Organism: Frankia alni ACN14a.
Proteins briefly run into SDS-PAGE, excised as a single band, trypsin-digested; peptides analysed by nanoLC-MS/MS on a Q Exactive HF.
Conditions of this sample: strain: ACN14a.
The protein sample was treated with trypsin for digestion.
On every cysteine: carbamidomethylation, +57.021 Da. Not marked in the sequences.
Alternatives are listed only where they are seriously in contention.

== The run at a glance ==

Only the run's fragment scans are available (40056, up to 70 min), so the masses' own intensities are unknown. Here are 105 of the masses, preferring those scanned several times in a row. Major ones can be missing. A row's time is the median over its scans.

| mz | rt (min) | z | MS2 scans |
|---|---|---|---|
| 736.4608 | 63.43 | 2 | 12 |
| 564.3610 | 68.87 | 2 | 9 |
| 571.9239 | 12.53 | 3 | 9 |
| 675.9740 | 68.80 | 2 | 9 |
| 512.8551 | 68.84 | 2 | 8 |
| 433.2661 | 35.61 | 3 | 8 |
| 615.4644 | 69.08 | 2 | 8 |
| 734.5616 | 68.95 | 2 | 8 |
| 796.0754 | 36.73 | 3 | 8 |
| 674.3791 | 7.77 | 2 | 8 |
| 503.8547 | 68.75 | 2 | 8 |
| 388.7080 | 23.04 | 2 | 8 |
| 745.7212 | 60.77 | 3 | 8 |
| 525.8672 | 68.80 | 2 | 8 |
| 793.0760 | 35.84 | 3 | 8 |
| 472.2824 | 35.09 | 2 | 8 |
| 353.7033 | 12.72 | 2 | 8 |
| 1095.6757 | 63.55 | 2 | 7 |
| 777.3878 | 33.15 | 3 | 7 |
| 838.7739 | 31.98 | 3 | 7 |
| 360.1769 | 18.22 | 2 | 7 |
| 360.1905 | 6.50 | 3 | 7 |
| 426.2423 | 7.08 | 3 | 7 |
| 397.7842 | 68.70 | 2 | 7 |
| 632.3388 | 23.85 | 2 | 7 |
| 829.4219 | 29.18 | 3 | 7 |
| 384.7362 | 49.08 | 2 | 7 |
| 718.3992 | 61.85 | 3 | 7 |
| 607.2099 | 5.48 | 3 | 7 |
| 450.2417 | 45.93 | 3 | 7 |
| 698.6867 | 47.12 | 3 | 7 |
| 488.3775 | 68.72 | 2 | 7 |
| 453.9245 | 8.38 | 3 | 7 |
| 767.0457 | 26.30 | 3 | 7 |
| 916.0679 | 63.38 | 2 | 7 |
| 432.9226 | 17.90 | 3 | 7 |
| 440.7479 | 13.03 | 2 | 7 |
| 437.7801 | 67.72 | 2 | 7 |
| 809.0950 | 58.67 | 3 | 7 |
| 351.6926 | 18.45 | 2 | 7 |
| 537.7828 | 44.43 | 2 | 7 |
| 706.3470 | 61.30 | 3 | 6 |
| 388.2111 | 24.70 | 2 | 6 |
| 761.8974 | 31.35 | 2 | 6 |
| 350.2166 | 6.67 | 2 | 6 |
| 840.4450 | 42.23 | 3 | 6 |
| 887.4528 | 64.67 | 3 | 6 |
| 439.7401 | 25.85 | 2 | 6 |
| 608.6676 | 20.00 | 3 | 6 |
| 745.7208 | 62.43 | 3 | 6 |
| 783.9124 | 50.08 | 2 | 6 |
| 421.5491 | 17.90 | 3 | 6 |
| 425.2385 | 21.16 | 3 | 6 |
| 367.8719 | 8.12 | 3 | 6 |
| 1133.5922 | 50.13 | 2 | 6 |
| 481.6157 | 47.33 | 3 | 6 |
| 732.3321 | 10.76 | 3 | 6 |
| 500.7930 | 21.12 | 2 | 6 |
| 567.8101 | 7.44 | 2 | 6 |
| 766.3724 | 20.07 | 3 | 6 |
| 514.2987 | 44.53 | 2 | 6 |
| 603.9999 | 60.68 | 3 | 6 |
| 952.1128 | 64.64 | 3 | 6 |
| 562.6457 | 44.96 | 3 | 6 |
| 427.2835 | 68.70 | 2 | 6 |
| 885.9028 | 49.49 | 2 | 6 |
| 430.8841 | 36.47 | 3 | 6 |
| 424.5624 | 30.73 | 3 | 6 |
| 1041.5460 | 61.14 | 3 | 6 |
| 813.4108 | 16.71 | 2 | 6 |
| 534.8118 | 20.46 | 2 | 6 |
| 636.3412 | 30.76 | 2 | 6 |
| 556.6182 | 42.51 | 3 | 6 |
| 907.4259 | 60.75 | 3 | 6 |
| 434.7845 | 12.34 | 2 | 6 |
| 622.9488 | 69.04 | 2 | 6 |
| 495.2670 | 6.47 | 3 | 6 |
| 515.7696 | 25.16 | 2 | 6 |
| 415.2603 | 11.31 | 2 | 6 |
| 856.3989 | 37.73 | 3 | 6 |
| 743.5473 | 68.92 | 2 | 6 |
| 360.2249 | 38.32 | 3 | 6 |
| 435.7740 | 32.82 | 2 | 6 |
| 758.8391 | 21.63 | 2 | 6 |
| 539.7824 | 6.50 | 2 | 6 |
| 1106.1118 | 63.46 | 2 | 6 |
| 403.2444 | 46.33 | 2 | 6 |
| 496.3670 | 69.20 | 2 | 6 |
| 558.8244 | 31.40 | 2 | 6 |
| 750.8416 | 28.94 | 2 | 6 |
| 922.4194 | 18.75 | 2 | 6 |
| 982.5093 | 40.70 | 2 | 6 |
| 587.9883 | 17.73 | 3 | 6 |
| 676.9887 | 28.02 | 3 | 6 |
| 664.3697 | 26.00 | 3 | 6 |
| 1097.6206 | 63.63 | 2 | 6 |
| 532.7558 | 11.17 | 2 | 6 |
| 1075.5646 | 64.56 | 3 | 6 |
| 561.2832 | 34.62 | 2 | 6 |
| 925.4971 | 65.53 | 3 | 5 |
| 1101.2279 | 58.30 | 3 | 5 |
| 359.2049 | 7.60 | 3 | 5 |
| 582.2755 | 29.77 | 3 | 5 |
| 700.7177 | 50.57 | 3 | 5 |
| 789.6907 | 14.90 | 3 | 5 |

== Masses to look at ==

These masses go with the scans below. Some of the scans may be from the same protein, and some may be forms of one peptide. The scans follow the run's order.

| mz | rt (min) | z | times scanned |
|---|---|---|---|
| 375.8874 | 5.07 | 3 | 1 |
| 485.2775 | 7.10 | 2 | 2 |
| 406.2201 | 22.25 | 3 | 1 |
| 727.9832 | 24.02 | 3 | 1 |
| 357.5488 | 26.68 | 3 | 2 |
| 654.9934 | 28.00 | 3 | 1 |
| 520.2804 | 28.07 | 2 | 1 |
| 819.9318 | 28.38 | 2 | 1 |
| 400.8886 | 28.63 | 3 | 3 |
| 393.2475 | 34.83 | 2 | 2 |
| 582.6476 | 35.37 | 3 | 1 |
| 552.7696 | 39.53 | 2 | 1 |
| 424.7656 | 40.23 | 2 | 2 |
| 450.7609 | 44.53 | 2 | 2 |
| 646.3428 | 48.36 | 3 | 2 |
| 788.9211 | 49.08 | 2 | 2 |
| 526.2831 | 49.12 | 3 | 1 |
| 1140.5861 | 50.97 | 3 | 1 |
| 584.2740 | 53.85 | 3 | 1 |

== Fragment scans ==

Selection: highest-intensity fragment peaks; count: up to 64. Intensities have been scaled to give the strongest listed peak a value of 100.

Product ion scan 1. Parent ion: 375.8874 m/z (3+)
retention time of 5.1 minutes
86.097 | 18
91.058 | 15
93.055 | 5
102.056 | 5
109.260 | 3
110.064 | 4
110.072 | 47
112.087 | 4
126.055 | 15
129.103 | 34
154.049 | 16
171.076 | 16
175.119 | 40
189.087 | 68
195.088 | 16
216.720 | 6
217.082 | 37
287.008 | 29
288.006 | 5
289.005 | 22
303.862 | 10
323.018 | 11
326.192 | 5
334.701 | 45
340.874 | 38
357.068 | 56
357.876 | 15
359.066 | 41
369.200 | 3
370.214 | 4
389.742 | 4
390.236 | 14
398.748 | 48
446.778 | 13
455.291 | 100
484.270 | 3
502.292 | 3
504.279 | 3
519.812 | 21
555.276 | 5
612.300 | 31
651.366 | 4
Fragment annotation:
m/z 175.119: y1+ +R
m/z 334.701: y5++
m/z 398.748: y6++ +K
m/z 455.291: y7++ +L
m/z 303.862: y7+++
m/z 519.812: y8++ +E
m/z 217.082: b2+ +SE
m/z 651.366: y5-NH3+
m/z 326.192: y5-NH3++
m/z 389.742: y6-H2O++
m/z 390.236: y6-NH3++
m/z 446.778: y7-NH3++
m/z 189.087: a2+
m/z 370.214: precursor-NH3+++
m/z 86.097: L/I immonium
m/z 102.056: E immonium
m/z 110.072: H immonium
m/z 112.087: R-NH3 immonium
Sequence: SELKTHVRR
Est. probability: 99%

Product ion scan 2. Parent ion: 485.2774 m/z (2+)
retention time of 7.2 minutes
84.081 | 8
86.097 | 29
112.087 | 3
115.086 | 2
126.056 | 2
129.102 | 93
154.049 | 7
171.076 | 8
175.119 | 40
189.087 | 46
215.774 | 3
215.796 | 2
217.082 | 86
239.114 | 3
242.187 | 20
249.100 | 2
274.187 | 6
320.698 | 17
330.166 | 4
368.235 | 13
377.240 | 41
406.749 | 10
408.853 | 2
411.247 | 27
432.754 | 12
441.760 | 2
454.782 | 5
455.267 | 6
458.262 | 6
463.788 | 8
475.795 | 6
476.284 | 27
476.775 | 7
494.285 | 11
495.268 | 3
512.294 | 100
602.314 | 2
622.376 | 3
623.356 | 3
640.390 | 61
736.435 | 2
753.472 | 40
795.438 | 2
Against scan 1, the neutral mass is about 156.10 Da lighter. Recurring here: that scan's b2+ and y1+. Shifted by that mass, divided by the ion's charge: that scan's y6++ to 320.698 (y5++ here), y7++ to 377.240 (y6++ here), y8++ to 441.760 (y7++ here).
Fragment annotation:
m/z 175.119: y1+ +R
m/z 274.187: y2+ +V
m/z 411.247: y3+ +H
m/z 512.294: y4+ +T
m/z 640.390: y5+ +K
m/z 320.698: y5++
m/z 753.472: y6+ +L
m/z 377.240: y6++
m/z 441.760: y7++ +E
m/z 217.082: b2+ +SE
m/z 330.166: b3+ +L
m/z 458.262: b4+ +K
m/z 795.438: b7+ +THV
m/z 494.285: y4-H2O+
m/z 495.268: y4-NH3+
m/z 622.376: y5-H2O+
m/z 368.235: y6-H2O++
m/z 432.754: y7-H2O++
m/z 189.087: a2+
m/z 239.114: internal TH
m/z 242.187: internal LK
m/z 84.081: K-NH3 immonium
m/z 86.097: L/I immonium
m/z 112.087: R-NH3 immonium
Sequence: SELKTHVR
Est. probability: 99%

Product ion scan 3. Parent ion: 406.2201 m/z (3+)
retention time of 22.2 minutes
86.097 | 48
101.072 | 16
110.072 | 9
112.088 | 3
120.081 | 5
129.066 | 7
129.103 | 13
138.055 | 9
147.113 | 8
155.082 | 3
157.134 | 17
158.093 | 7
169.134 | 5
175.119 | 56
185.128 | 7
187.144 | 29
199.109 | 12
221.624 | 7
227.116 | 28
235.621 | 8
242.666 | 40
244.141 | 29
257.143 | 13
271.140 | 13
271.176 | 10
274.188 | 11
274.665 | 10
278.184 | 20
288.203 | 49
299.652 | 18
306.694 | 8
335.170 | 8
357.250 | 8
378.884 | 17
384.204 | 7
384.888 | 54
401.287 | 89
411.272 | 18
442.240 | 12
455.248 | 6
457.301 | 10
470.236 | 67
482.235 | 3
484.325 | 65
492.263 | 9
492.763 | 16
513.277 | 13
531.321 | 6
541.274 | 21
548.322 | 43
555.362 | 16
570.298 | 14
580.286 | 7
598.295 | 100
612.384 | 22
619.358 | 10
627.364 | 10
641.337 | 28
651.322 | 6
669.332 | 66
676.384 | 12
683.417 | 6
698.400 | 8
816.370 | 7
Fragment annotation:
m/z 175.119: y1+ +R
m/z 288.203: y2+ +L
m/z 401.287: y3+ +L
m/z 548.322: y4+ +M(ox)
m/z 274.665: y4++
m/z 619.358: y5+ +A
m/z 676.384: y6+ +G
m/z 244.141: b2+ +SR
m/z 470.236: b4+ +PE
m/z 235.621: b4++
m/z 541.274: b5+ +A
m/z 271.140: b5++
m/z 598.295: b6+ +G
m/z 299.652: b6++
m/z 669.332: b7+ +A
m/z 335.170: b7++
m/z 816.370: b8+ +M(ox)
m/z 158.093: y1-NH3+
m/z 271.176: y2-NH3+
m/z 484.325: y4-CH4SO+
m/z 242.666: y4-CH4SO++
m/z 555.362: y5-CH4SO+
m/z 612.384: y6-CH4SO+
m/z 683.417: y7-CH4SO+
m/z 227.116: b2-NH3+
m/z 580.286: b6-H2O+
m/z 651.322: b7-H2O+
m/z 442.240: a4+
m/z 513.277: a5+
m/z 570.298: a6+
m/z 641.337: a7+
m/z 384.888: precursor-CH4SO+++
m/z 101.072: internal AG-CO
m/z 129.066: internal AG
m/z 86.097: L/I immonium
m/z 112.088: R-NH3 immonium
Sequence: SRPEAGAM(ox)LLR
Est. probability: 99%

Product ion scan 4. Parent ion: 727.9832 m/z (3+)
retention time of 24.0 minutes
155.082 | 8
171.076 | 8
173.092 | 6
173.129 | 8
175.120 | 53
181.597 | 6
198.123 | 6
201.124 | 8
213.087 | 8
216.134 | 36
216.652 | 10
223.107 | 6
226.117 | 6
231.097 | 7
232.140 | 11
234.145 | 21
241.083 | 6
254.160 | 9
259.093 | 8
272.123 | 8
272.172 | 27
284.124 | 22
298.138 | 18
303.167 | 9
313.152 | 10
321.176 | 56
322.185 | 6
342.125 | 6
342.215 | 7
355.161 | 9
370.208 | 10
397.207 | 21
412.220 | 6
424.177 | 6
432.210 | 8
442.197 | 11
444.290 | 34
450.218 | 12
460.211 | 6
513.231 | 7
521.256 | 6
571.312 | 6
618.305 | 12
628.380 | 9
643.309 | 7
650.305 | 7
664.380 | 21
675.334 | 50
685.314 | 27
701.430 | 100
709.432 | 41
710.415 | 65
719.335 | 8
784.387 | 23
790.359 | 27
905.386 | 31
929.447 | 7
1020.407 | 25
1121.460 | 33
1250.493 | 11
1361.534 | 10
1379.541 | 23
Fragment annotation: -
Sequence: not identified

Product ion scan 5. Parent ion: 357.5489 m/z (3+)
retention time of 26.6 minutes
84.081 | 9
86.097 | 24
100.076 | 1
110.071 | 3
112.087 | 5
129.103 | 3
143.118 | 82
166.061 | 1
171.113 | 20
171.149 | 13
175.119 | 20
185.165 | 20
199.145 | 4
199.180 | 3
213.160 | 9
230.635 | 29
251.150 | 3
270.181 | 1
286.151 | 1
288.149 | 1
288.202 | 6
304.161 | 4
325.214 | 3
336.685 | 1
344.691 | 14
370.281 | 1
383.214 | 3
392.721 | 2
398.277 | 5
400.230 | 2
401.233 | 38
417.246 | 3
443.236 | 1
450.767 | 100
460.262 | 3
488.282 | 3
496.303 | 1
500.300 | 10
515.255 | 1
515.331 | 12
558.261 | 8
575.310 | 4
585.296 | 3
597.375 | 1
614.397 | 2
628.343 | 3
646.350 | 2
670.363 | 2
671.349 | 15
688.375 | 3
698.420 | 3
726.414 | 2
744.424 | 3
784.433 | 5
Fragment annotation:
m/z 175.119: y1+ +R
m/z 304.161: y2+ +E
m/z 460.262: y3+ +R
m/z 230.635: y3++
m/z 288.149: y4++ +D
m/z 688.375: y5+ +L
m/z 344.691: y5++
m/z 401.233: y6++ +L
m/z 450.767: y7++ +V
m/z 500.300: y8++ +V
m/z 171.113: b2+ +AV
m/z 270.181: b3+ +V
m/z 286.151: y2-H2O+
m/z 443.236: y3-NH3+
m/z 558.261: y4-NH3+
m/z 670.363: y5-H2O+
m/z 671.349: y5-NH3+
m/z 784.433: y6-NH3+
m/z 392.721: y6-NH3++
m/z 143.118: a2+
m/z 171.149: internal VV-CO
m/z 185.165: internal VL-CO
m/z 199.145: internal VV
m/z 213.160: internal VL
m/z 86.097: L/I immonium
m/z 112.087: R-NH3 immonium
Sequence: AVVLLDRER
Est. probability: 99%

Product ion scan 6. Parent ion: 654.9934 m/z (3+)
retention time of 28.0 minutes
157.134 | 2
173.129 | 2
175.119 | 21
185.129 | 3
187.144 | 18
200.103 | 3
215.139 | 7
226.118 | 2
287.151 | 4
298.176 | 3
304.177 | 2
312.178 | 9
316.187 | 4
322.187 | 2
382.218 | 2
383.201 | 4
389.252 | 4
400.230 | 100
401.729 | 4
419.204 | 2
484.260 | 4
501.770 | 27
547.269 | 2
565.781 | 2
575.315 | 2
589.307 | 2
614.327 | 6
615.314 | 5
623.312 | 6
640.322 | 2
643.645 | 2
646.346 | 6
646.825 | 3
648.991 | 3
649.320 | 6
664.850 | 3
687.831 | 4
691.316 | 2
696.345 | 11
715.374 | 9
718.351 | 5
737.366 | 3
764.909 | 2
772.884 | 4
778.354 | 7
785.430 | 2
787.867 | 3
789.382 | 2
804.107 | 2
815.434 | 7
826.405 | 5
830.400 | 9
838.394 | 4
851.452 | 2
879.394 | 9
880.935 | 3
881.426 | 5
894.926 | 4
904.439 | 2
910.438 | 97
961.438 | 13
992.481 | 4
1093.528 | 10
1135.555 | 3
Fragment annotation:
m/z 175.119: y1+ +R
m/z 389.252: y3+ +TL
m/z 575.315: y5+ +GE
m/z 646.346: y6+ +A
m/z 401.729: y7++ +R
m/z 501.770: y9++ +AE
m/z 623.312: y12++ +AGD
m/z 687.831: y13++ +E
m/z 737.366: y14++ +V
m/z 772.884: y15++ +A
m/z 830.400: y16++ +D
m/z 304.177: b2+ +FR
m/z 419.204: b3+ +D
m/z 589.307: b5+ +AV
m/z 718.351: b6+ +E
m/z 789.382: b7+ +A
m/z 961.438: b9+ +GD
m/z 787.867: b15++
m/z 838.394: b16++ +T
m/z 894.926: b17++ +L
m/z 785.430: y7-NH3+
m/z 287.151: b2-NH3+
m/z 648.991: precursor-H2O+++
m/z 649.320: precursor-NH3+++
Sequence: FRDAVEAGDAERAGETLR
Est. probability: 99%
Likely interfering peptide: TITLTSTYDHR (2+), giving b2+ 215.139, y2+ 312.178, b3+ 316.187, y5+ 691.316, y7+ 879.394, y8+ 992.481, y9+ 1093.528

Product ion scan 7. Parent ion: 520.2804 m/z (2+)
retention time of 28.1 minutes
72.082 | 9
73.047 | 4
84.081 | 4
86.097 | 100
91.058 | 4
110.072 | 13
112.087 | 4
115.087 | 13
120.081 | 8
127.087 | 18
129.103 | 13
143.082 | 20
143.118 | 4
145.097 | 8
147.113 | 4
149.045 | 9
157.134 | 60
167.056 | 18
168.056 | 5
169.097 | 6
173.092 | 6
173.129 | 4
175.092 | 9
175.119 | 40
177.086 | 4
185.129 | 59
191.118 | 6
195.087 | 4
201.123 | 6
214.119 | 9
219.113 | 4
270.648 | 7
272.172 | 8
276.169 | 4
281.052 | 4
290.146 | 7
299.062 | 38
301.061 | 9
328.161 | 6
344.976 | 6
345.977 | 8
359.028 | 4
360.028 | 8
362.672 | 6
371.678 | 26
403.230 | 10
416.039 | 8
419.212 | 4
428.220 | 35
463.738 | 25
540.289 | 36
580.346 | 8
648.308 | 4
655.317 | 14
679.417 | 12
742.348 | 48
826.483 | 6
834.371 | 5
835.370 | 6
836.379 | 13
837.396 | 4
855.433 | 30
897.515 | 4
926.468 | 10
Fragment annotation:
m/z 175.119: y1+ +R
m/z 290.146: y2+ +D
m/z 403.230: y3+ +L
m/z 540.289: y4+ +H
m/z 270.648: y4++
m/z 655.317: y5+ +D
m/z 328.161: y5++
m/z 742.348: y6+ +S
m/z 371.678: y6++
m/z 855.433: y7+ +L
m/z 428.220: y7++
m/z 926.468: y8+ +A
m/z 463.738: y8++
m/z 185.129: b2+ +LA
m/z 362.672: y6-H2O++
m/z 419.212: y7-H2O++
m/z 157.134: a2+
m/z 173.129: internal LS-CO
m/z 201.123: internal LS
m/z 86.097: L/I immonium
m/z 110.072: H immonium
m/z 112.087: R-NH3 immonium
Sequence: LALSDHLDR
Est. probability: 99%
Likely interfering peptide: AAAFVASFKK (2+), giving b2+ 143.082, y1+ 147.113, b3+ 214.119, y5+ 580.346, y6+ 679.417, y7+ 826.483, y8+ 897.515

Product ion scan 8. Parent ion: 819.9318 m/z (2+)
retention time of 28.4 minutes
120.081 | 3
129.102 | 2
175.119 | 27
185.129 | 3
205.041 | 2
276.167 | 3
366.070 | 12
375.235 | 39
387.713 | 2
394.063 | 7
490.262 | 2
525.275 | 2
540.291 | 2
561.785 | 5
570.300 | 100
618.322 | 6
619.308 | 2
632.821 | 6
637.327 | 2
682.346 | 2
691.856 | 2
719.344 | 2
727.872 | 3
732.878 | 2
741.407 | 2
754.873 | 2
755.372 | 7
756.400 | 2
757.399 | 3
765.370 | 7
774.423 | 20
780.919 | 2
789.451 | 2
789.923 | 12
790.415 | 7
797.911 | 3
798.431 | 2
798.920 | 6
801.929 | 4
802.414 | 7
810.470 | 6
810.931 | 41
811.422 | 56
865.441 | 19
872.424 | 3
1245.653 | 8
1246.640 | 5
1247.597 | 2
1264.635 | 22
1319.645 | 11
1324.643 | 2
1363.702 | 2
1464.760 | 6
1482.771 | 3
Against scan 7, the neutral mass is about 599.30 Da heavier. The peaks in common include that scan's b2+ and y1+. Moved by the same mass, divided by the ion's charge: scan 7's y4++ to 570.300 (y9++ here), y7++ to 727.872 (y12++ here).
Fragment annotation:
m/z 175.119: y1+ +R
m/z 276.167: y2+ +T
m/z 375.235: y3+ +V
m/z 490.262: y4+ +D
m/z 618.322: y5+ +Q
m/z 774.423: y6+ +R
m/z 570.300: y9++ +HLD
m/z 727.872: y12++ +LSD
m/z 185.129: b2+ +LA
m/z 637.327: b6+
m/z 865.441: b8+ +LD
m/z 1264.635: b11+ +RQD
m/z 632.821: b11++
m/z 1363.702: b12+ +V
m/z 682.346: b12++
m/z 732.878: b13++ +T
m/z 757.399: y6-NH3+
m/z 872.424: y7-NH3+
m/z 561.785: y9-NH3++
m/z 754.873: y13-NH3++
m/z 1247.597: b11-NH3+
m/z 810.931: precursor-H2O++
m/z 811.422: precursor-NH3++
Sequence: LALSDHLDRQDVTR
Est. probability: 99%

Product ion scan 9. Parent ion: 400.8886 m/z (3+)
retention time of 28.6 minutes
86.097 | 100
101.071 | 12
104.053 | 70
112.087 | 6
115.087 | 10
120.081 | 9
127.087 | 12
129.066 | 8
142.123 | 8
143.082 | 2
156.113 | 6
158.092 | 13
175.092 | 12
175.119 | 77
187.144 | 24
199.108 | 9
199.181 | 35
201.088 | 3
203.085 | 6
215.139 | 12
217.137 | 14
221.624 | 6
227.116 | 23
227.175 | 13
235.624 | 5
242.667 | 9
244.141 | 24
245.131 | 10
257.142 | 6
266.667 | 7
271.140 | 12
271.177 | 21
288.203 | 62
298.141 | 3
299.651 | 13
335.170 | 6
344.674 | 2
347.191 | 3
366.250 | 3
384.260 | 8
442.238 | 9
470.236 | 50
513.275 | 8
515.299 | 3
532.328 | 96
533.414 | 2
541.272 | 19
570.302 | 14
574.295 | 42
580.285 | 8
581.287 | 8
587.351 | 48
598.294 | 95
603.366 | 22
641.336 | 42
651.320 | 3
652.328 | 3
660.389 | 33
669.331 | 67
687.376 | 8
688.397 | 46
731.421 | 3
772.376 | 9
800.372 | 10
Compared with scan 3, the neutral mass is about 15.99 Da lighter. Shared peaks include scan 3's b5+, b5++, b6+, b6++, b7+, b7++, y1+ and y2+. Shifted by that mass, divided by the ion's charge: scan 3's b8+ to 800.372, y4+ to 532.328, y4++ to 266.667, y5+ to 603.366, y6+ to 660.389.
Fragment annotation:
m/z 175.119: y1+ +R
m/z 288.203: y2+ +L
m/z 532.328: y4+ +ML
m/z 266.667: y4++
m/z 603.366: y5+ +A
m/z 660.389: y6+ +G
m/z 731.421: y7+ +A
m/z 244.141: b2+ +SR
m/z 470.236: b4+ +PE
m/z 235.624: b4++
m/z 541.272: b5+ +A
m/z 271.140: b5++
m/z 598.294: b6+ +G
m/z 299.651: b6++
m/z 669.331: b7+ +A
m/z 335.170: b7++
m/z 800.372: b8+ +M
m/z 158.092: y1-NH3+
m/z 271.177: y2-NH3+
m/z 384.260: y3-NH3+
m/z 515.299: y4-NH3+
m/z 227.116: b2-NH3+
m/z 580.285: b6-H2O+
m/z 651.320: b7-H2O+
m/z 442.238: a4+
m/z 513.275: a5+
m/z 570.302: a6+
m/z 641.336: a7+
m/z 772.376: a8+
m/z 101.071: internal AG-CO
m/z 129.066: internal AG
m/z 199.181: internal LL-CO
m/z 201.088: internal EA
m/z 203.085: internal AM
m/z 217.137: internal ML-CO
m/z 227.175: internal LL
m/z 245.131: internal ML
m/z 298.141: internal PEA
m/z 86.097: L/I immonium
m/z 104.053: M immonium
m/z 112.087: R-NH3 immonium
Sequence: SRPEAGAMLLR
Est. probability: 99%

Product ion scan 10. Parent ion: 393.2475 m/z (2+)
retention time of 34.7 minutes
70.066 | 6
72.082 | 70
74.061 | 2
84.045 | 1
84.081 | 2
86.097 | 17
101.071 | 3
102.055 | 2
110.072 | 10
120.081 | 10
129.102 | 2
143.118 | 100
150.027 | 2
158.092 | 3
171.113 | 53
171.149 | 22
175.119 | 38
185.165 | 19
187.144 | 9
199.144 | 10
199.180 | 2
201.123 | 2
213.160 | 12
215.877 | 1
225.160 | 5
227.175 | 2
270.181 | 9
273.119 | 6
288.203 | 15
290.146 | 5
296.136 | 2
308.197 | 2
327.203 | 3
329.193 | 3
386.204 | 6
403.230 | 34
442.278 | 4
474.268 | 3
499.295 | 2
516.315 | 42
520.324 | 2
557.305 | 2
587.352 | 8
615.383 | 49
Against scan 5, the neutral mass is about 285.14 Da lighter. Recurring here: that scan's b2+, b3+ and y1+. Shifted by that mass, divided by the ion's charge: scan 5's y5+ to 403.230 (y3+ here), y7++ to 308.197 (y5++ here).
Fragment annotation:
m/z 175.119: y1+ +R
m/z 290.146: y2+ +D
m/z 403.230: y3+ +L
m/z 516.315: y4+ +L
m/z 615.383: y5+ +V
m/z 308.197: y5++
m/z 171.113: b2+ +AV
m/z 270.181: b3+ +V
m/z 158.092: y1-NH3+
m/z 273.119: y2-NH3+
m/z 386.204: y3-NH3+
m/z 143.118: a2+
m/z 171.149: internal VV-CO
m/z 185.165: internal VL-CO
m/z 199.144: internal VV
m/z 199.180: internal LL-CO
m/z 213.160: internal VL
m/z 227.175: internal LL
m/z 72.082: V immonium
m/z 86.097: L/I immonium
Sequence: AVVLLDR
Est. probability: 99%

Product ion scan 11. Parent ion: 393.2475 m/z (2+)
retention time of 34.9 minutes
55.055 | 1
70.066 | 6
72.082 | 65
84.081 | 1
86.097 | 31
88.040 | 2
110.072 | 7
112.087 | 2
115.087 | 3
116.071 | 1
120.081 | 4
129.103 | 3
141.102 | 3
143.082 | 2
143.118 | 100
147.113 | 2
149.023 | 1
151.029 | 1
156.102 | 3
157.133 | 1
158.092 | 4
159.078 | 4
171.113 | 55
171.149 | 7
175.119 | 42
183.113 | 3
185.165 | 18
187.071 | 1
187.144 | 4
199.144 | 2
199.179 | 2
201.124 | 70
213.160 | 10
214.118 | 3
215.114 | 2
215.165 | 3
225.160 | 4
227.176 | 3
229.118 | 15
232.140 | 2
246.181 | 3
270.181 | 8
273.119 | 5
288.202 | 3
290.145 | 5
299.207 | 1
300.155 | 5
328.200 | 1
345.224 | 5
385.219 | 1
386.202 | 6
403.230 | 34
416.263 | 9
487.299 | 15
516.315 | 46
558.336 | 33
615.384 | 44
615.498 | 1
The same precursor as scan 10 and at about the same time. Shared peaks include scan 10's b2+, b3+, y1+, y2+, y3+, y4+ and y5+.
Fragment annotation:
m/z 175.119: y1+ +R
m/z 290.145: y2+ +D
m/z 403.230: y3+ +L
m/z 516.315: y4+ +L
m/z 615.384: y5+ +V
m/z 171.113: b2+ +AV
m/z 270.181: b3+ +V
m/z 158.092: y1-NH3+
m/z 273.119: y2-NH3+
m/z 385.219: y3-H2O+
m/z 386.202: y3-NH3+
m/z 143.118: a2+
m/z 171.149: internal VV-CO
m/z 185.165: internal VL-CO
m/z 199.144: internal VV
m/z 199.179: internal LL-CO
m/z 213.160: internal VL
m/z 227.176: internal LL
m/z 72.082: V immonium
m/z 86.097: L/I immonium
m/z 88.040: D immonium
m/z 112.087: R-NH3 immonium
Sequence: AVVLLDR
Est. probability: 99%
Likely interfering peptide: DIAAAIGR (2+), giving b2+ 229.118, y2+ 232.140, b3+ 300.155, y3+ 345.224, y4+ 416.263, y5+ 487.299, y6+ 558.336

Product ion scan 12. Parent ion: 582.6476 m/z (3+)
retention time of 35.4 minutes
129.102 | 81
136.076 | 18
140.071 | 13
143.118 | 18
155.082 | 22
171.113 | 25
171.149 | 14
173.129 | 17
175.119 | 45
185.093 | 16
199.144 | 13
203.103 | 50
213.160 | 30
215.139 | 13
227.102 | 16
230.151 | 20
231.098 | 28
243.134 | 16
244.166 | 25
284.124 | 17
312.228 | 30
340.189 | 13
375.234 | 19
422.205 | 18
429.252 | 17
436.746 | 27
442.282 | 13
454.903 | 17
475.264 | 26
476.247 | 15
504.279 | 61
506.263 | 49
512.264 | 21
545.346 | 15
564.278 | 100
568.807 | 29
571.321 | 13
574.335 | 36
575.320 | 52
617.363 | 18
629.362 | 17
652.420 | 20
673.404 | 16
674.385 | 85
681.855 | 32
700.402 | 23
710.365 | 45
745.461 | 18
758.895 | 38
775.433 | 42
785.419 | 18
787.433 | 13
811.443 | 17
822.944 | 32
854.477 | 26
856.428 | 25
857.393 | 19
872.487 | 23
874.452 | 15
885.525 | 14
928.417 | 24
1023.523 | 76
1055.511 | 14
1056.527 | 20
Fragment annotation:
m/z 175.119: y1+ +R
m/z 375.234: y3+ +TV
m/z 504.279: y4+ +E
m/z 617.363: y5+ +I
m/z 674.385: y6+ +G
m/z 775.433: y7+ +T
m/z 872.487: y8+ +P
m/z 436.746: y8++
m/z 758.895: y14++
m/z 822.944: y15++ +K
m/z 230.151: b2+ +TK
m/z 874.452: b8+
m/z 854.477: y8-H2O+
m/z 1056.527: y10-H2O+
Sequence: TKLESIDSPTGIETVR
Est. probability: 99%
Likely interfering peptide: TEPGPELPDHVVEATR (3+), giving b2+ 231.098, y4+ 476.247, y5+ 575.320, y7+ 811.443, y9+ 1023.523

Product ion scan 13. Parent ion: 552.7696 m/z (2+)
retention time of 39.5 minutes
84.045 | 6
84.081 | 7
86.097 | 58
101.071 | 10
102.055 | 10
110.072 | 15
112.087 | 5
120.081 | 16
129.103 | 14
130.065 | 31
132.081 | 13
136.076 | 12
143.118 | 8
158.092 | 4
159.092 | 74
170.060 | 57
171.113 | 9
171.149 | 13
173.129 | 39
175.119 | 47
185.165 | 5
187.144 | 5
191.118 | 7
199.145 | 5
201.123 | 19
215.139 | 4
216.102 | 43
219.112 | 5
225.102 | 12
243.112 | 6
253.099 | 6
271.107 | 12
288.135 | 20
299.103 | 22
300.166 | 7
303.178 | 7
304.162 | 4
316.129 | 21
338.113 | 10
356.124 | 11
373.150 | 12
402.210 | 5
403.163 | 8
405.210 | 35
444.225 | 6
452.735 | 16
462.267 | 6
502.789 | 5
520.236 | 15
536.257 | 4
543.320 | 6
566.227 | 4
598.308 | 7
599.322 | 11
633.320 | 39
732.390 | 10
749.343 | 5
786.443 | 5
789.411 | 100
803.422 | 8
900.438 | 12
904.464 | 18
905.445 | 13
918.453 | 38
Fragment annotation:
m/z 175.119: y1+ +R
m/z 304.162: y2+ +E
m/z 405.210: y3+ +T
m/z 520.236: y4+ +D
m/z 633.320: y5+ +L
m/z 732.390: y6+ +V
m/z 789.411: y7+ +G
m/z 918.453: y8+ +E
m/z 316.129: b2+ +WE
m/z 373.150: b3+ +G
m/z 158.092: y1-NH3+
m/z 900.438: y8-H2O+
m/z 288.135: a2+
m/z 84.045: E-H2O immonium
m/z 86.097: L/I immonium
m/z 102.055: E immonium
m/z 112.087: R-NH3 immonium
m/z 159.092: W immonium
Sequence: WEGVLDTER
Est. probability: 99%

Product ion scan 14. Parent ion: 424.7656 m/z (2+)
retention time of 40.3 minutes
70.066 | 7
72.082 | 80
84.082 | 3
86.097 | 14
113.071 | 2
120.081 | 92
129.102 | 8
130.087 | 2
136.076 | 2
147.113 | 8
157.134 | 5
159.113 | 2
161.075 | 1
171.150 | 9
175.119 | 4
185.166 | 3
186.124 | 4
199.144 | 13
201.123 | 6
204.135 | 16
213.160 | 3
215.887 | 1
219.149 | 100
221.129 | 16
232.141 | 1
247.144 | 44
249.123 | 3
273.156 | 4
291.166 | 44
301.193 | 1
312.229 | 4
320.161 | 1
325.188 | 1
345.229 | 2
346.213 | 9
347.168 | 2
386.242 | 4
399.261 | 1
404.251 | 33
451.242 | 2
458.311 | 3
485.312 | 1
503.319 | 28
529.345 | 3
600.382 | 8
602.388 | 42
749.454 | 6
Fragment annotation:
m/z 147.113: y1+ +K
m/z 204.135: y2+ +G
m/z 291.166: y3+ +S
m/z 404.251: y4+ +L
m/z 503.319: y5+ +V
m/z 602.388: y6+ +V
m/z 749.454: y7+ +F
m/z 247.144: b2+ +VF
m/z 346.213: b3+ +V
m/z 129.102: y1-H2O+
m/z 130.087: y1-NH3+
m/z 186.124: y2-H2O+
m/z 273.156: y3-H2O+
m/z 386.242: y4-H2O+
m/z 485.312: y5-H2O+
m/z 219.149: a2+
m/z 171.150: internal VV-CO
m/z 185.166: internal VL-CO
m/z 199.144: internal VV
m/z 201.123: internal LS
m/z 213.160: internal VL
m/z 312.229: internal VVL
m/z 399.261: internal VVLS
m/z 72.082: V immonium
m/z 84.082: K-NH3 immonium
m/z 86.097: L/I immonium
m/z 120.081: F immonium
Sequence: VFVVLSGK
Est. probability: 99%
Likely interfering peptide: TFAAIGIR (2+), giving y1+ 175.119, b2+ 249.123, b3+ 320.161, y4+ 458.311, y5+ 529.345, y6+ 600.382

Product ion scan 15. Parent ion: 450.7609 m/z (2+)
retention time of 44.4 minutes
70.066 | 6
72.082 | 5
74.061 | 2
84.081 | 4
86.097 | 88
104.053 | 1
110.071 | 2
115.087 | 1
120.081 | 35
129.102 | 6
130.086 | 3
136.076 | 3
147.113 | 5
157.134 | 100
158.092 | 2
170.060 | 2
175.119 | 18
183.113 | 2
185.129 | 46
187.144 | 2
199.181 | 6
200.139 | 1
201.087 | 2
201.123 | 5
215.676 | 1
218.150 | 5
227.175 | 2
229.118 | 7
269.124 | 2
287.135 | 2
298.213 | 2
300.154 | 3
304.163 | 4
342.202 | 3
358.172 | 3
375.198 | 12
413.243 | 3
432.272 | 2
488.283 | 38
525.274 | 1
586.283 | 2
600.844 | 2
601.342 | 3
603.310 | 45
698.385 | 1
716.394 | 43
Fragment annotation:
m/z 175.119: y1+ +R
m/z 304.163: y2+ +E
m/z 375.198: y3+ +A
m/z 488.283: y4+ +L
m/z 603.310: y5+ +D
m/z 716.394: y6+ +L
m/z 185.129: b2+ +AL
m/z 298.213: b3+ +L
m/z 413.243: b4+ +D
m/z 158.092: y1-NH3+
m/z 287.135: y2-NH3+
m/z 358.172: y3-NH3+
m/z 586.283: y5-NH3+
m/z 698.385: y6-H2O+
m/z 157.134: a2+
m/z 199.181: internal LL-CO
m/z 201.087: internal AE
m/z 201.123: internal LD-CO
m/z 227.175: internal LL
m/z 229.118: internal LD
m/z 300.154: internal DLA
m/z 342.202: internal LLD
m/z 86.097: L/I immonium
Sequence: ALLDLAER
Est. probability: 99%

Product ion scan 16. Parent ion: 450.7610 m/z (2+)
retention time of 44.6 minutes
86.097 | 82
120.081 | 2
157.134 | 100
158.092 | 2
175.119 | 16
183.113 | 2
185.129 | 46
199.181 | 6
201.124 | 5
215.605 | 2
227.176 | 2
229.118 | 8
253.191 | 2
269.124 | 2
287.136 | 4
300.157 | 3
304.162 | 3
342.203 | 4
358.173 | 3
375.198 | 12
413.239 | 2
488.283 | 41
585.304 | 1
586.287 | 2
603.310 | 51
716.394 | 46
Same precursor as scan 15 and at about the same time. The peaks in common include scan 15's b2+, b4+, y1+, y2+, y3+, y4+, y5+ and y6+.
Fragment annotation:
m/z 175.119: y1+ +R
m/z 304.162: y2+ +E
m/z 375.198: y3+ +A
m/z 488.283: y4+ +L
m/z 603.310: y5+ +D
m/z 716.394: y6+ +L
m/z 185.129: b2+ +AL
m/z 413.239: b4+ +LD
m/z 158.092: y1-NH3+
m/z 287.136: y2-NH3+
m/z 358.173: y3-NH3+
m/z 585.304: y5-H2O+
m/z 586.287: y5-NH3+
m/z 157.134: a2+
m/z 199.181: internal LL-CO
m/z 201.124: internal LD-CO
m/z 227.176: internal LL
m/z 229.118: internal LD
m/z 300.157: internal DLA
m/z 342.203: internal LLD
m/z 86.097: L/I immonium
Sequence: ALLDLAER
Est. probability: 99%

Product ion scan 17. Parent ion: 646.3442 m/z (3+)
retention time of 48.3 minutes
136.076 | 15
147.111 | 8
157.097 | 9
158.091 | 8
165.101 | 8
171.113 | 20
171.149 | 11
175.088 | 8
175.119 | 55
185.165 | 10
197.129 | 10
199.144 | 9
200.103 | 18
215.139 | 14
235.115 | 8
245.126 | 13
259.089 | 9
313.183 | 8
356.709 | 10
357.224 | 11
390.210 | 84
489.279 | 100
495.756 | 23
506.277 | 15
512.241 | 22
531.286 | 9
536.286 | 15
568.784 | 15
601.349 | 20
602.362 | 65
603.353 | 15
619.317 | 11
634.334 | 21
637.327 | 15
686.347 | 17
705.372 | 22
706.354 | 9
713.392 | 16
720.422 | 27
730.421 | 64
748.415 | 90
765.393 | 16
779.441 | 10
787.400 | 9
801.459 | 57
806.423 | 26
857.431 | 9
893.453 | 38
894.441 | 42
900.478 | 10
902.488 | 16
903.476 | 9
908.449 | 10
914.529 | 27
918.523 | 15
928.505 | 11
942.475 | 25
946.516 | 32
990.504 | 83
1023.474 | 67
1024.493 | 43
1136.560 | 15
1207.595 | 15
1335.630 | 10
Fragment annotation:
m/z 175.119: y1+ +R
m/z 390.210: y4+ +GAS
m/z 489.279: y5+ +V
m/z 602.362: y6+ +L
m/z 730.421: y7+ +Q
m/z 801.459: y8+ +A
m/z 536.286: b5+
m/z 637.327: b6+ +T
m/z 765.393: b7+ +Q
m/z 1023.474: b9+ +EE
m/z 512.241: b9++
m/z 1136.560: b10+ +L
m/z 568.784: b10++
m/z 1207.595: b11+ +A
m/z 158.091: y1-NH3+
m/z 245.126: y2-NH3+
m/z 713.392: y7-NH3+
m/z 356.709: y7-H2O++
m/z 619.317: b6-H2O+
m/z 157.097: internal VG
m/z 171.113: internal GL
m/z 197.129: internal LT-H2O
m/z 200.103: internal AQ
m/z 215.139: internal LT
Sequence: VEHGLTQEELAQLVGASR
Est. probability: 99%

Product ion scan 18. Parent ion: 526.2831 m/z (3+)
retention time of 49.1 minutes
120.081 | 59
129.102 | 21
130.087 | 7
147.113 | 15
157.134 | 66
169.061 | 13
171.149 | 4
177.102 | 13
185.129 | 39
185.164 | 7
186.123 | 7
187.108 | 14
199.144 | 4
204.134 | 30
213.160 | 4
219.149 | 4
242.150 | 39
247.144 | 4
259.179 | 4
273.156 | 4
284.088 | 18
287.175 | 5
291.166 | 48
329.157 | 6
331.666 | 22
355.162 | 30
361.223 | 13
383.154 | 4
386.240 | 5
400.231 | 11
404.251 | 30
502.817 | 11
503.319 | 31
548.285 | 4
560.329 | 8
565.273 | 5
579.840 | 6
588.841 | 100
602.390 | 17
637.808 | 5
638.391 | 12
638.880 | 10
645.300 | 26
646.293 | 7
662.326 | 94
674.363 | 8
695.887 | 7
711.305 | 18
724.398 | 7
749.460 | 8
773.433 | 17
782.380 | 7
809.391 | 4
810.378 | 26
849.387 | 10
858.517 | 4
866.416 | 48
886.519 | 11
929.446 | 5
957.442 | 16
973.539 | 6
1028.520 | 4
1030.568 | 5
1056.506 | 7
Compared with scan 14, the neutral mass is about 728.31 Da heavier. The peaks in common include that scan's y1+, y2+, y3+, y4+, y5+, y6+ and y7+.
Fragment annotation:
m/z 147.113: y1+ +K
m/z 204.134: y2+ +G
m/z 291.166: y3+ +S
m/z 404.251: y4+ +L
m/z 503.319: y5+ +V
m/z 602.390: y6+ +V
m/z 749.460: y7+ +F
m/z 502.817: y9++ +RV
m/z 560.329: y10++ +D
m/z 588.841: y11++ +G
m/z 695.887: y13++ +DV
m/z 724.398: y14++ +G
m/z 129.102: y1-H2O+
m/z 130.087: y1-NH3+
m/z 186.123: y2-H2O+
m/z 187.108: y2-NH3+
m/z 273.156: y3-H2O+
m/z 386.240: y4-H2O+
m/z 579.840: y11-H2O++
m/z 169.061: b2-H2O+
m/z 284.088: b3-H2O+
m/z 383.154: b4-H2O+
m/z 711.305: b7-H2O+
m/z 810.378: b8-H2O+
m/z 957.442: b9-H2O+
m/z 1056.506: b10-H2O+
m/z 171.149: internal VV-CO
m/z 185.164: internal VL-CO
m/z 199.144: internal VV
m/z 213.160: internal VL
m/z 219.149: internal VF-CO
m/z 247.144: internal VF
m/z 329.157: internal GDR
m/z 120.081: F immonium
Sequence: EGDVGDRVFVVLSGK
Est. probability: 99%
Likely interfering peptide: ALGFPFREN (2+), giving b2+ 185.129, b3+ 242.150, y4+ 565.273, y5+ 662.326, y6+ 809.391, y7+ 866.416

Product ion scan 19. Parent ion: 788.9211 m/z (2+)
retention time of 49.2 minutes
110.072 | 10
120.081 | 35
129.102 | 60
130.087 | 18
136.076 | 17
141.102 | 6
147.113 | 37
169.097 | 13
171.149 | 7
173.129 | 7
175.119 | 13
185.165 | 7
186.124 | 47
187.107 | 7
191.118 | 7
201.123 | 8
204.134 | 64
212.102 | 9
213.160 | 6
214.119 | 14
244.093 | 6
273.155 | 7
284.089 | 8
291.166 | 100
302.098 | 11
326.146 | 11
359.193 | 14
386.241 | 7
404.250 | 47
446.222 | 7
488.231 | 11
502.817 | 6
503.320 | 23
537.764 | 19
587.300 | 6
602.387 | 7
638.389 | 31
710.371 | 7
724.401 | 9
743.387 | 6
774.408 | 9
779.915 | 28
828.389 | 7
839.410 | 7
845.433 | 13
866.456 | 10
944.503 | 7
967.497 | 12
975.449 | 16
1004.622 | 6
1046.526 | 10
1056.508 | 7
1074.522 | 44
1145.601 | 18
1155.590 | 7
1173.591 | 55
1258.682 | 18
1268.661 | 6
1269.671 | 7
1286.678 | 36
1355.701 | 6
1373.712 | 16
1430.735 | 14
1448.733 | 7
Same neutral mass as scan 18, in a different charge state and at about the same time. Recurring here: that scan's y1+, y2+, y3+, y4+, y5+, y6+, y9++ and y14++.
Fragment annotation:
m/z 147.113: y1+ +K
m/z 204.134: y2+ +G
m/z 291.166: y3+ +S
m/z 404.250: y4+ +L
m/z 503.320: y5+ +V
m/z 602.387: y6+ +V
m/z 1004.622: y9+ +RVF
m/z 502.817: y9++
m/z 724.401: y14++
m/z 302.098: b3+ +EGD
m/z 828.389: b8+
m/z 975.449: b9+ +F
m/z 488.231: b9++
m/z 1074.522: b10+ +V
m/z 537.764: b10++
m/z 1173.591: b11+ +V
m/z 587.300: b11++
m/z 1286.678: b12+ +L
m/z 1373.712: b13+ +S
m/z 1430.735: b14+ +G
m/z 129.102: y1-H2O+
m/z 130.087: y1-NH3+
m/z 186.124: y2-H2O+
m/z 187.107: y2-NH3+
m/z 273.155: y3-H2O+
m/z 386.241: y4-H2O+
m/z 284.089: b3-H2O+
m/z 1056.508: b10-H2O+
m/z 1155.590: b11-H2O+
m/z 1268.661: b12-H2O+
m/z 1355.701: b13-H2O+
m/z 1046.526: a10+
m/z 1145.601: a11+
m/z 1258.682: a12+
m/z 779.915: precursor-H2O++
m/z 173.129: internal LS-CO
m/z 185.165: internal VL-CO
m/z 201.123: internal LS
m/z 213.160: internal VL
m/z 120.081: F immonium
m/z 1269.671: b12-H2O+ isotope
Sequence: EGDVGDRVFVVLSGK
Est. probability: 99%

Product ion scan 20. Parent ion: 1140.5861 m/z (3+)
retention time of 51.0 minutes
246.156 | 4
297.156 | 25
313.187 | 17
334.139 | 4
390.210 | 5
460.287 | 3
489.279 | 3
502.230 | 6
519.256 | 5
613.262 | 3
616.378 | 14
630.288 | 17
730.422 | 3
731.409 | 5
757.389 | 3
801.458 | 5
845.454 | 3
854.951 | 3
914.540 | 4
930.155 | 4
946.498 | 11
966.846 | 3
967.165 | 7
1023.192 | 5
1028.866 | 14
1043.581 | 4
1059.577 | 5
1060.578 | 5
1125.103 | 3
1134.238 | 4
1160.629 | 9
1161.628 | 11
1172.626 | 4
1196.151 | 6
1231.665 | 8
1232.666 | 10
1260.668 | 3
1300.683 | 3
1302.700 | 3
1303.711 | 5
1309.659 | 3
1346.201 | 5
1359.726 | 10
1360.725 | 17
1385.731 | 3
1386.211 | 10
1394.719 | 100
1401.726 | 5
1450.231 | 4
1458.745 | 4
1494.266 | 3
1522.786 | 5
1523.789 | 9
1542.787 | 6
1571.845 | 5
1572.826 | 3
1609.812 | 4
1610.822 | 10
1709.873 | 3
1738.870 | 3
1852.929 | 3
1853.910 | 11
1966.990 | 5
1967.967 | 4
Fragment annotation:
m/z 390.210: y4+
m/z 489.279: y5+ +V
m/z 730.422: y7+ +QL
m/z 801.458: y8+ +A
m/z 914.540: y9+ +L
m/z 1043.581: y10+ +E
m/z 1172.626: y11+ +E
m/z 1300.683: y12+ +Q
m/z 1401.726: y13+ +T
m/z 1571.845: y15+ +GL
m/z 854.951: y16++ +H
m/z 1125.103: y21++
m/z 1160.629: y22++ +A
m/z 1196.151: y23++ +A
m/z 1260.668: y24++ +E
m/z 1346.201: y26++ +GN
m/z 1394.719: y27++ +P
m/z 1458.745: y28++ +Q
m/z 1494.266: y29++ +A
m/z 1542.787: y30++ +P
m/z 1028.866: y30+++
m/z 334.139: b3+ +FGE
m/z 502.230: b5+ +PA
m/z 630.288: b6+ +Q
m/z 1385.731: y27-H2O++
m/z 1386.211: y27-NH3++
m/z 1450.231: y28-NH3++
m/z 613.262: b6-NH3+
m/z 1134.238: precursor-NH3+++
m/z 297.156: internal PAQ
m/z 313.187: internal LAQ
Sequence: FGEPAQPGNEAAGVRVEHGLTQEELAQLVGASR with an M+2 precursor
Est. probability: 99%

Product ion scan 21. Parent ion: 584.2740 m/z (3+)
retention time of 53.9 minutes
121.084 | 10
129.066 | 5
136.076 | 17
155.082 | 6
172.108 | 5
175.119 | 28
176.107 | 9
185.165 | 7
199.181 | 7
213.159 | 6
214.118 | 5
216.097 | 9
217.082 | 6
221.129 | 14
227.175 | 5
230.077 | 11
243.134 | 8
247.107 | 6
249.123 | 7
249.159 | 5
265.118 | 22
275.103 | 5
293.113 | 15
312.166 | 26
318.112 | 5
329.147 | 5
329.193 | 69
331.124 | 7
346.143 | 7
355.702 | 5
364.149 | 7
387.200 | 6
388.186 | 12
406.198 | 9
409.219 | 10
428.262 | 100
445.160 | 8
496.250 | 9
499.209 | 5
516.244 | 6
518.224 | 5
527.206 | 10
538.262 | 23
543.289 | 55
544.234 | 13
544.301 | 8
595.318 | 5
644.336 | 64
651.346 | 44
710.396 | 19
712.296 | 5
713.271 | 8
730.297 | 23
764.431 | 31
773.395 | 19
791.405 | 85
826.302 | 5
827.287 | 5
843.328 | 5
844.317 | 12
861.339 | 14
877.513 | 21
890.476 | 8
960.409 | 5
Fragment annotation:
m/z 175.119: y1+ +R
m/z 329.193: y3+ +PG
m/z 428.262: y4+ +V
m/z 543.289: y5+ +D
m/z 644.336: y6+ +T
m/z 791.405: y7+ +F
m/z 890.476: y8+ +V
m/z 216.097: b2+ +TN
m/z 331.124: b3+ +D
m/z 544.234: b5+ +NV
m/z 730.297: b7+ +AD
m/z 861.339: b8+ +M
m/z 960.409: b9+ +V
m/z 312.166: y3-NH3+
m/z 773.395: y7-H2O+
m/z 387.200: y7-H2O++
m/z 527.206: b5-NH3+
m/z 712.296: b7-H2O+
m/z 713.271: b7-NH3+
m/z 843.328: b8-H2O+
m/z 844.317: b8-NH3+
m/z 516.244: a5+
m/z 155.082: internal PG
m/z 214.118: internal NV
m/z 217.082: internal TD
m/z 221.129: internal FT-CO
m/z 230.077: internal ND
m/z 249.123: internal FT
m/z 318.112: internal ADM
m/z 329.147: internal DNV
m/z 346.143: internal DMV
m/z 364.149: internal FTD
Sequence: TNDNVADMVFTDVPGR
Est. probability: 99%

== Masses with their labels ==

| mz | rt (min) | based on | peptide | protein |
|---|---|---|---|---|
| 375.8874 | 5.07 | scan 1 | SELKTHVRR | rpsT |
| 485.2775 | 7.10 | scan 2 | SELKTHVR | rpsT |
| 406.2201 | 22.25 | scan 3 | SRPEAGAM(ox)LLR | CRP-like cAMP-activated global transcriptional regulator (Q0RBK5) |
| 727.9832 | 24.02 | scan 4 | unassigned | - |
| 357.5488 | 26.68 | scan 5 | AVVLLDRER | CRP-like cAMP-activated global transcriptional regulator (Q0RBK5) |
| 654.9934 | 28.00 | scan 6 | FRDAVEAGDAERAGETLR | rpsT |
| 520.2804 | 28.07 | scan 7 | LALSDHLDR | CRP-like cAMP-activated global transcriptional regulator (Q0RBK5) |
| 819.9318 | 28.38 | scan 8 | LALSDHLDRQDVTR | CRP-like cAMP-activated global transcriptional regulator (Q0RBK5) |
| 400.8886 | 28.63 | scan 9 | SRPEAGAMLLR | CRP-like cAMP-activated global transcriptional regulator (Q0RBK5) |
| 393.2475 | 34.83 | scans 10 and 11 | AVVLLDR | CRP-like cAMP-activated global transcriptional regulator (Q0RBK5) |
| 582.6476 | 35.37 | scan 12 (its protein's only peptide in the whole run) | TKLESIDSPTGIETVR | Two-component system response regulator (Q0RC46) (rests on one peptide) |
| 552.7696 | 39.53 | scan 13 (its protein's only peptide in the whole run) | WEGVLDTER | dctA (rests on one peptide) |
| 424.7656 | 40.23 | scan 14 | VFVVLSGK | CRP-like cAMP-activated global transcriptional regulator (Q0RBK5) |
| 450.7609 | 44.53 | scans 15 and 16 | ALLDLAER | CRP-like cAMP-activated global transcriptional regulator (Q0RBK5) |
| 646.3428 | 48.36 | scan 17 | VEHGLTQEELAQLVGASR | CRP-like cAMP-activated global transcriptional regulator (Q0RBK5) |
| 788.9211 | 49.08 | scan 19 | EGDVGDRVFVVLSGK | CRP-like cAMP-activated global transcriptional regulator (Q0RBK5) |
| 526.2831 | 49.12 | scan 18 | EGDVGDRVFVVLSGK | CRP-like cAMP-activated global transcriptional regulator (Q0RBK5) |
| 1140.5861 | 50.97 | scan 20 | FGEPAQPGNEAAGVRVEHGLTQEELAQLVGASR with an M+2 precursor | CRP-like cAMP-activated global transcriptional regulator (Q0RBK5) |
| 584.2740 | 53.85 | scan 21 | TNDNVADMVFTDVPGR | CRP-like cAMP-activated global transcriptional regulator (Q0RBK5) |

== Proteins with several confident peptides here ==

- Scans 1, 2 and 6: 3 peptides of Small ribosomal subunit protein bS20 (rpsT, Q0RP83). These scans cover residues 40-66 of its 103 residues.
- Scans 3, 5, 7, 8, 9, 10, 11, 14, 15, 16, 17, 18, 19, 20 and 21: 11 peptides of CRP-like cAMP-activated global transcriptional regulator (FRAAL6556, Q0RBK5). These scans cover residues 43-56, 63-77, 138-148, 157-172, 176-216 and 238-246 of its 252 residues.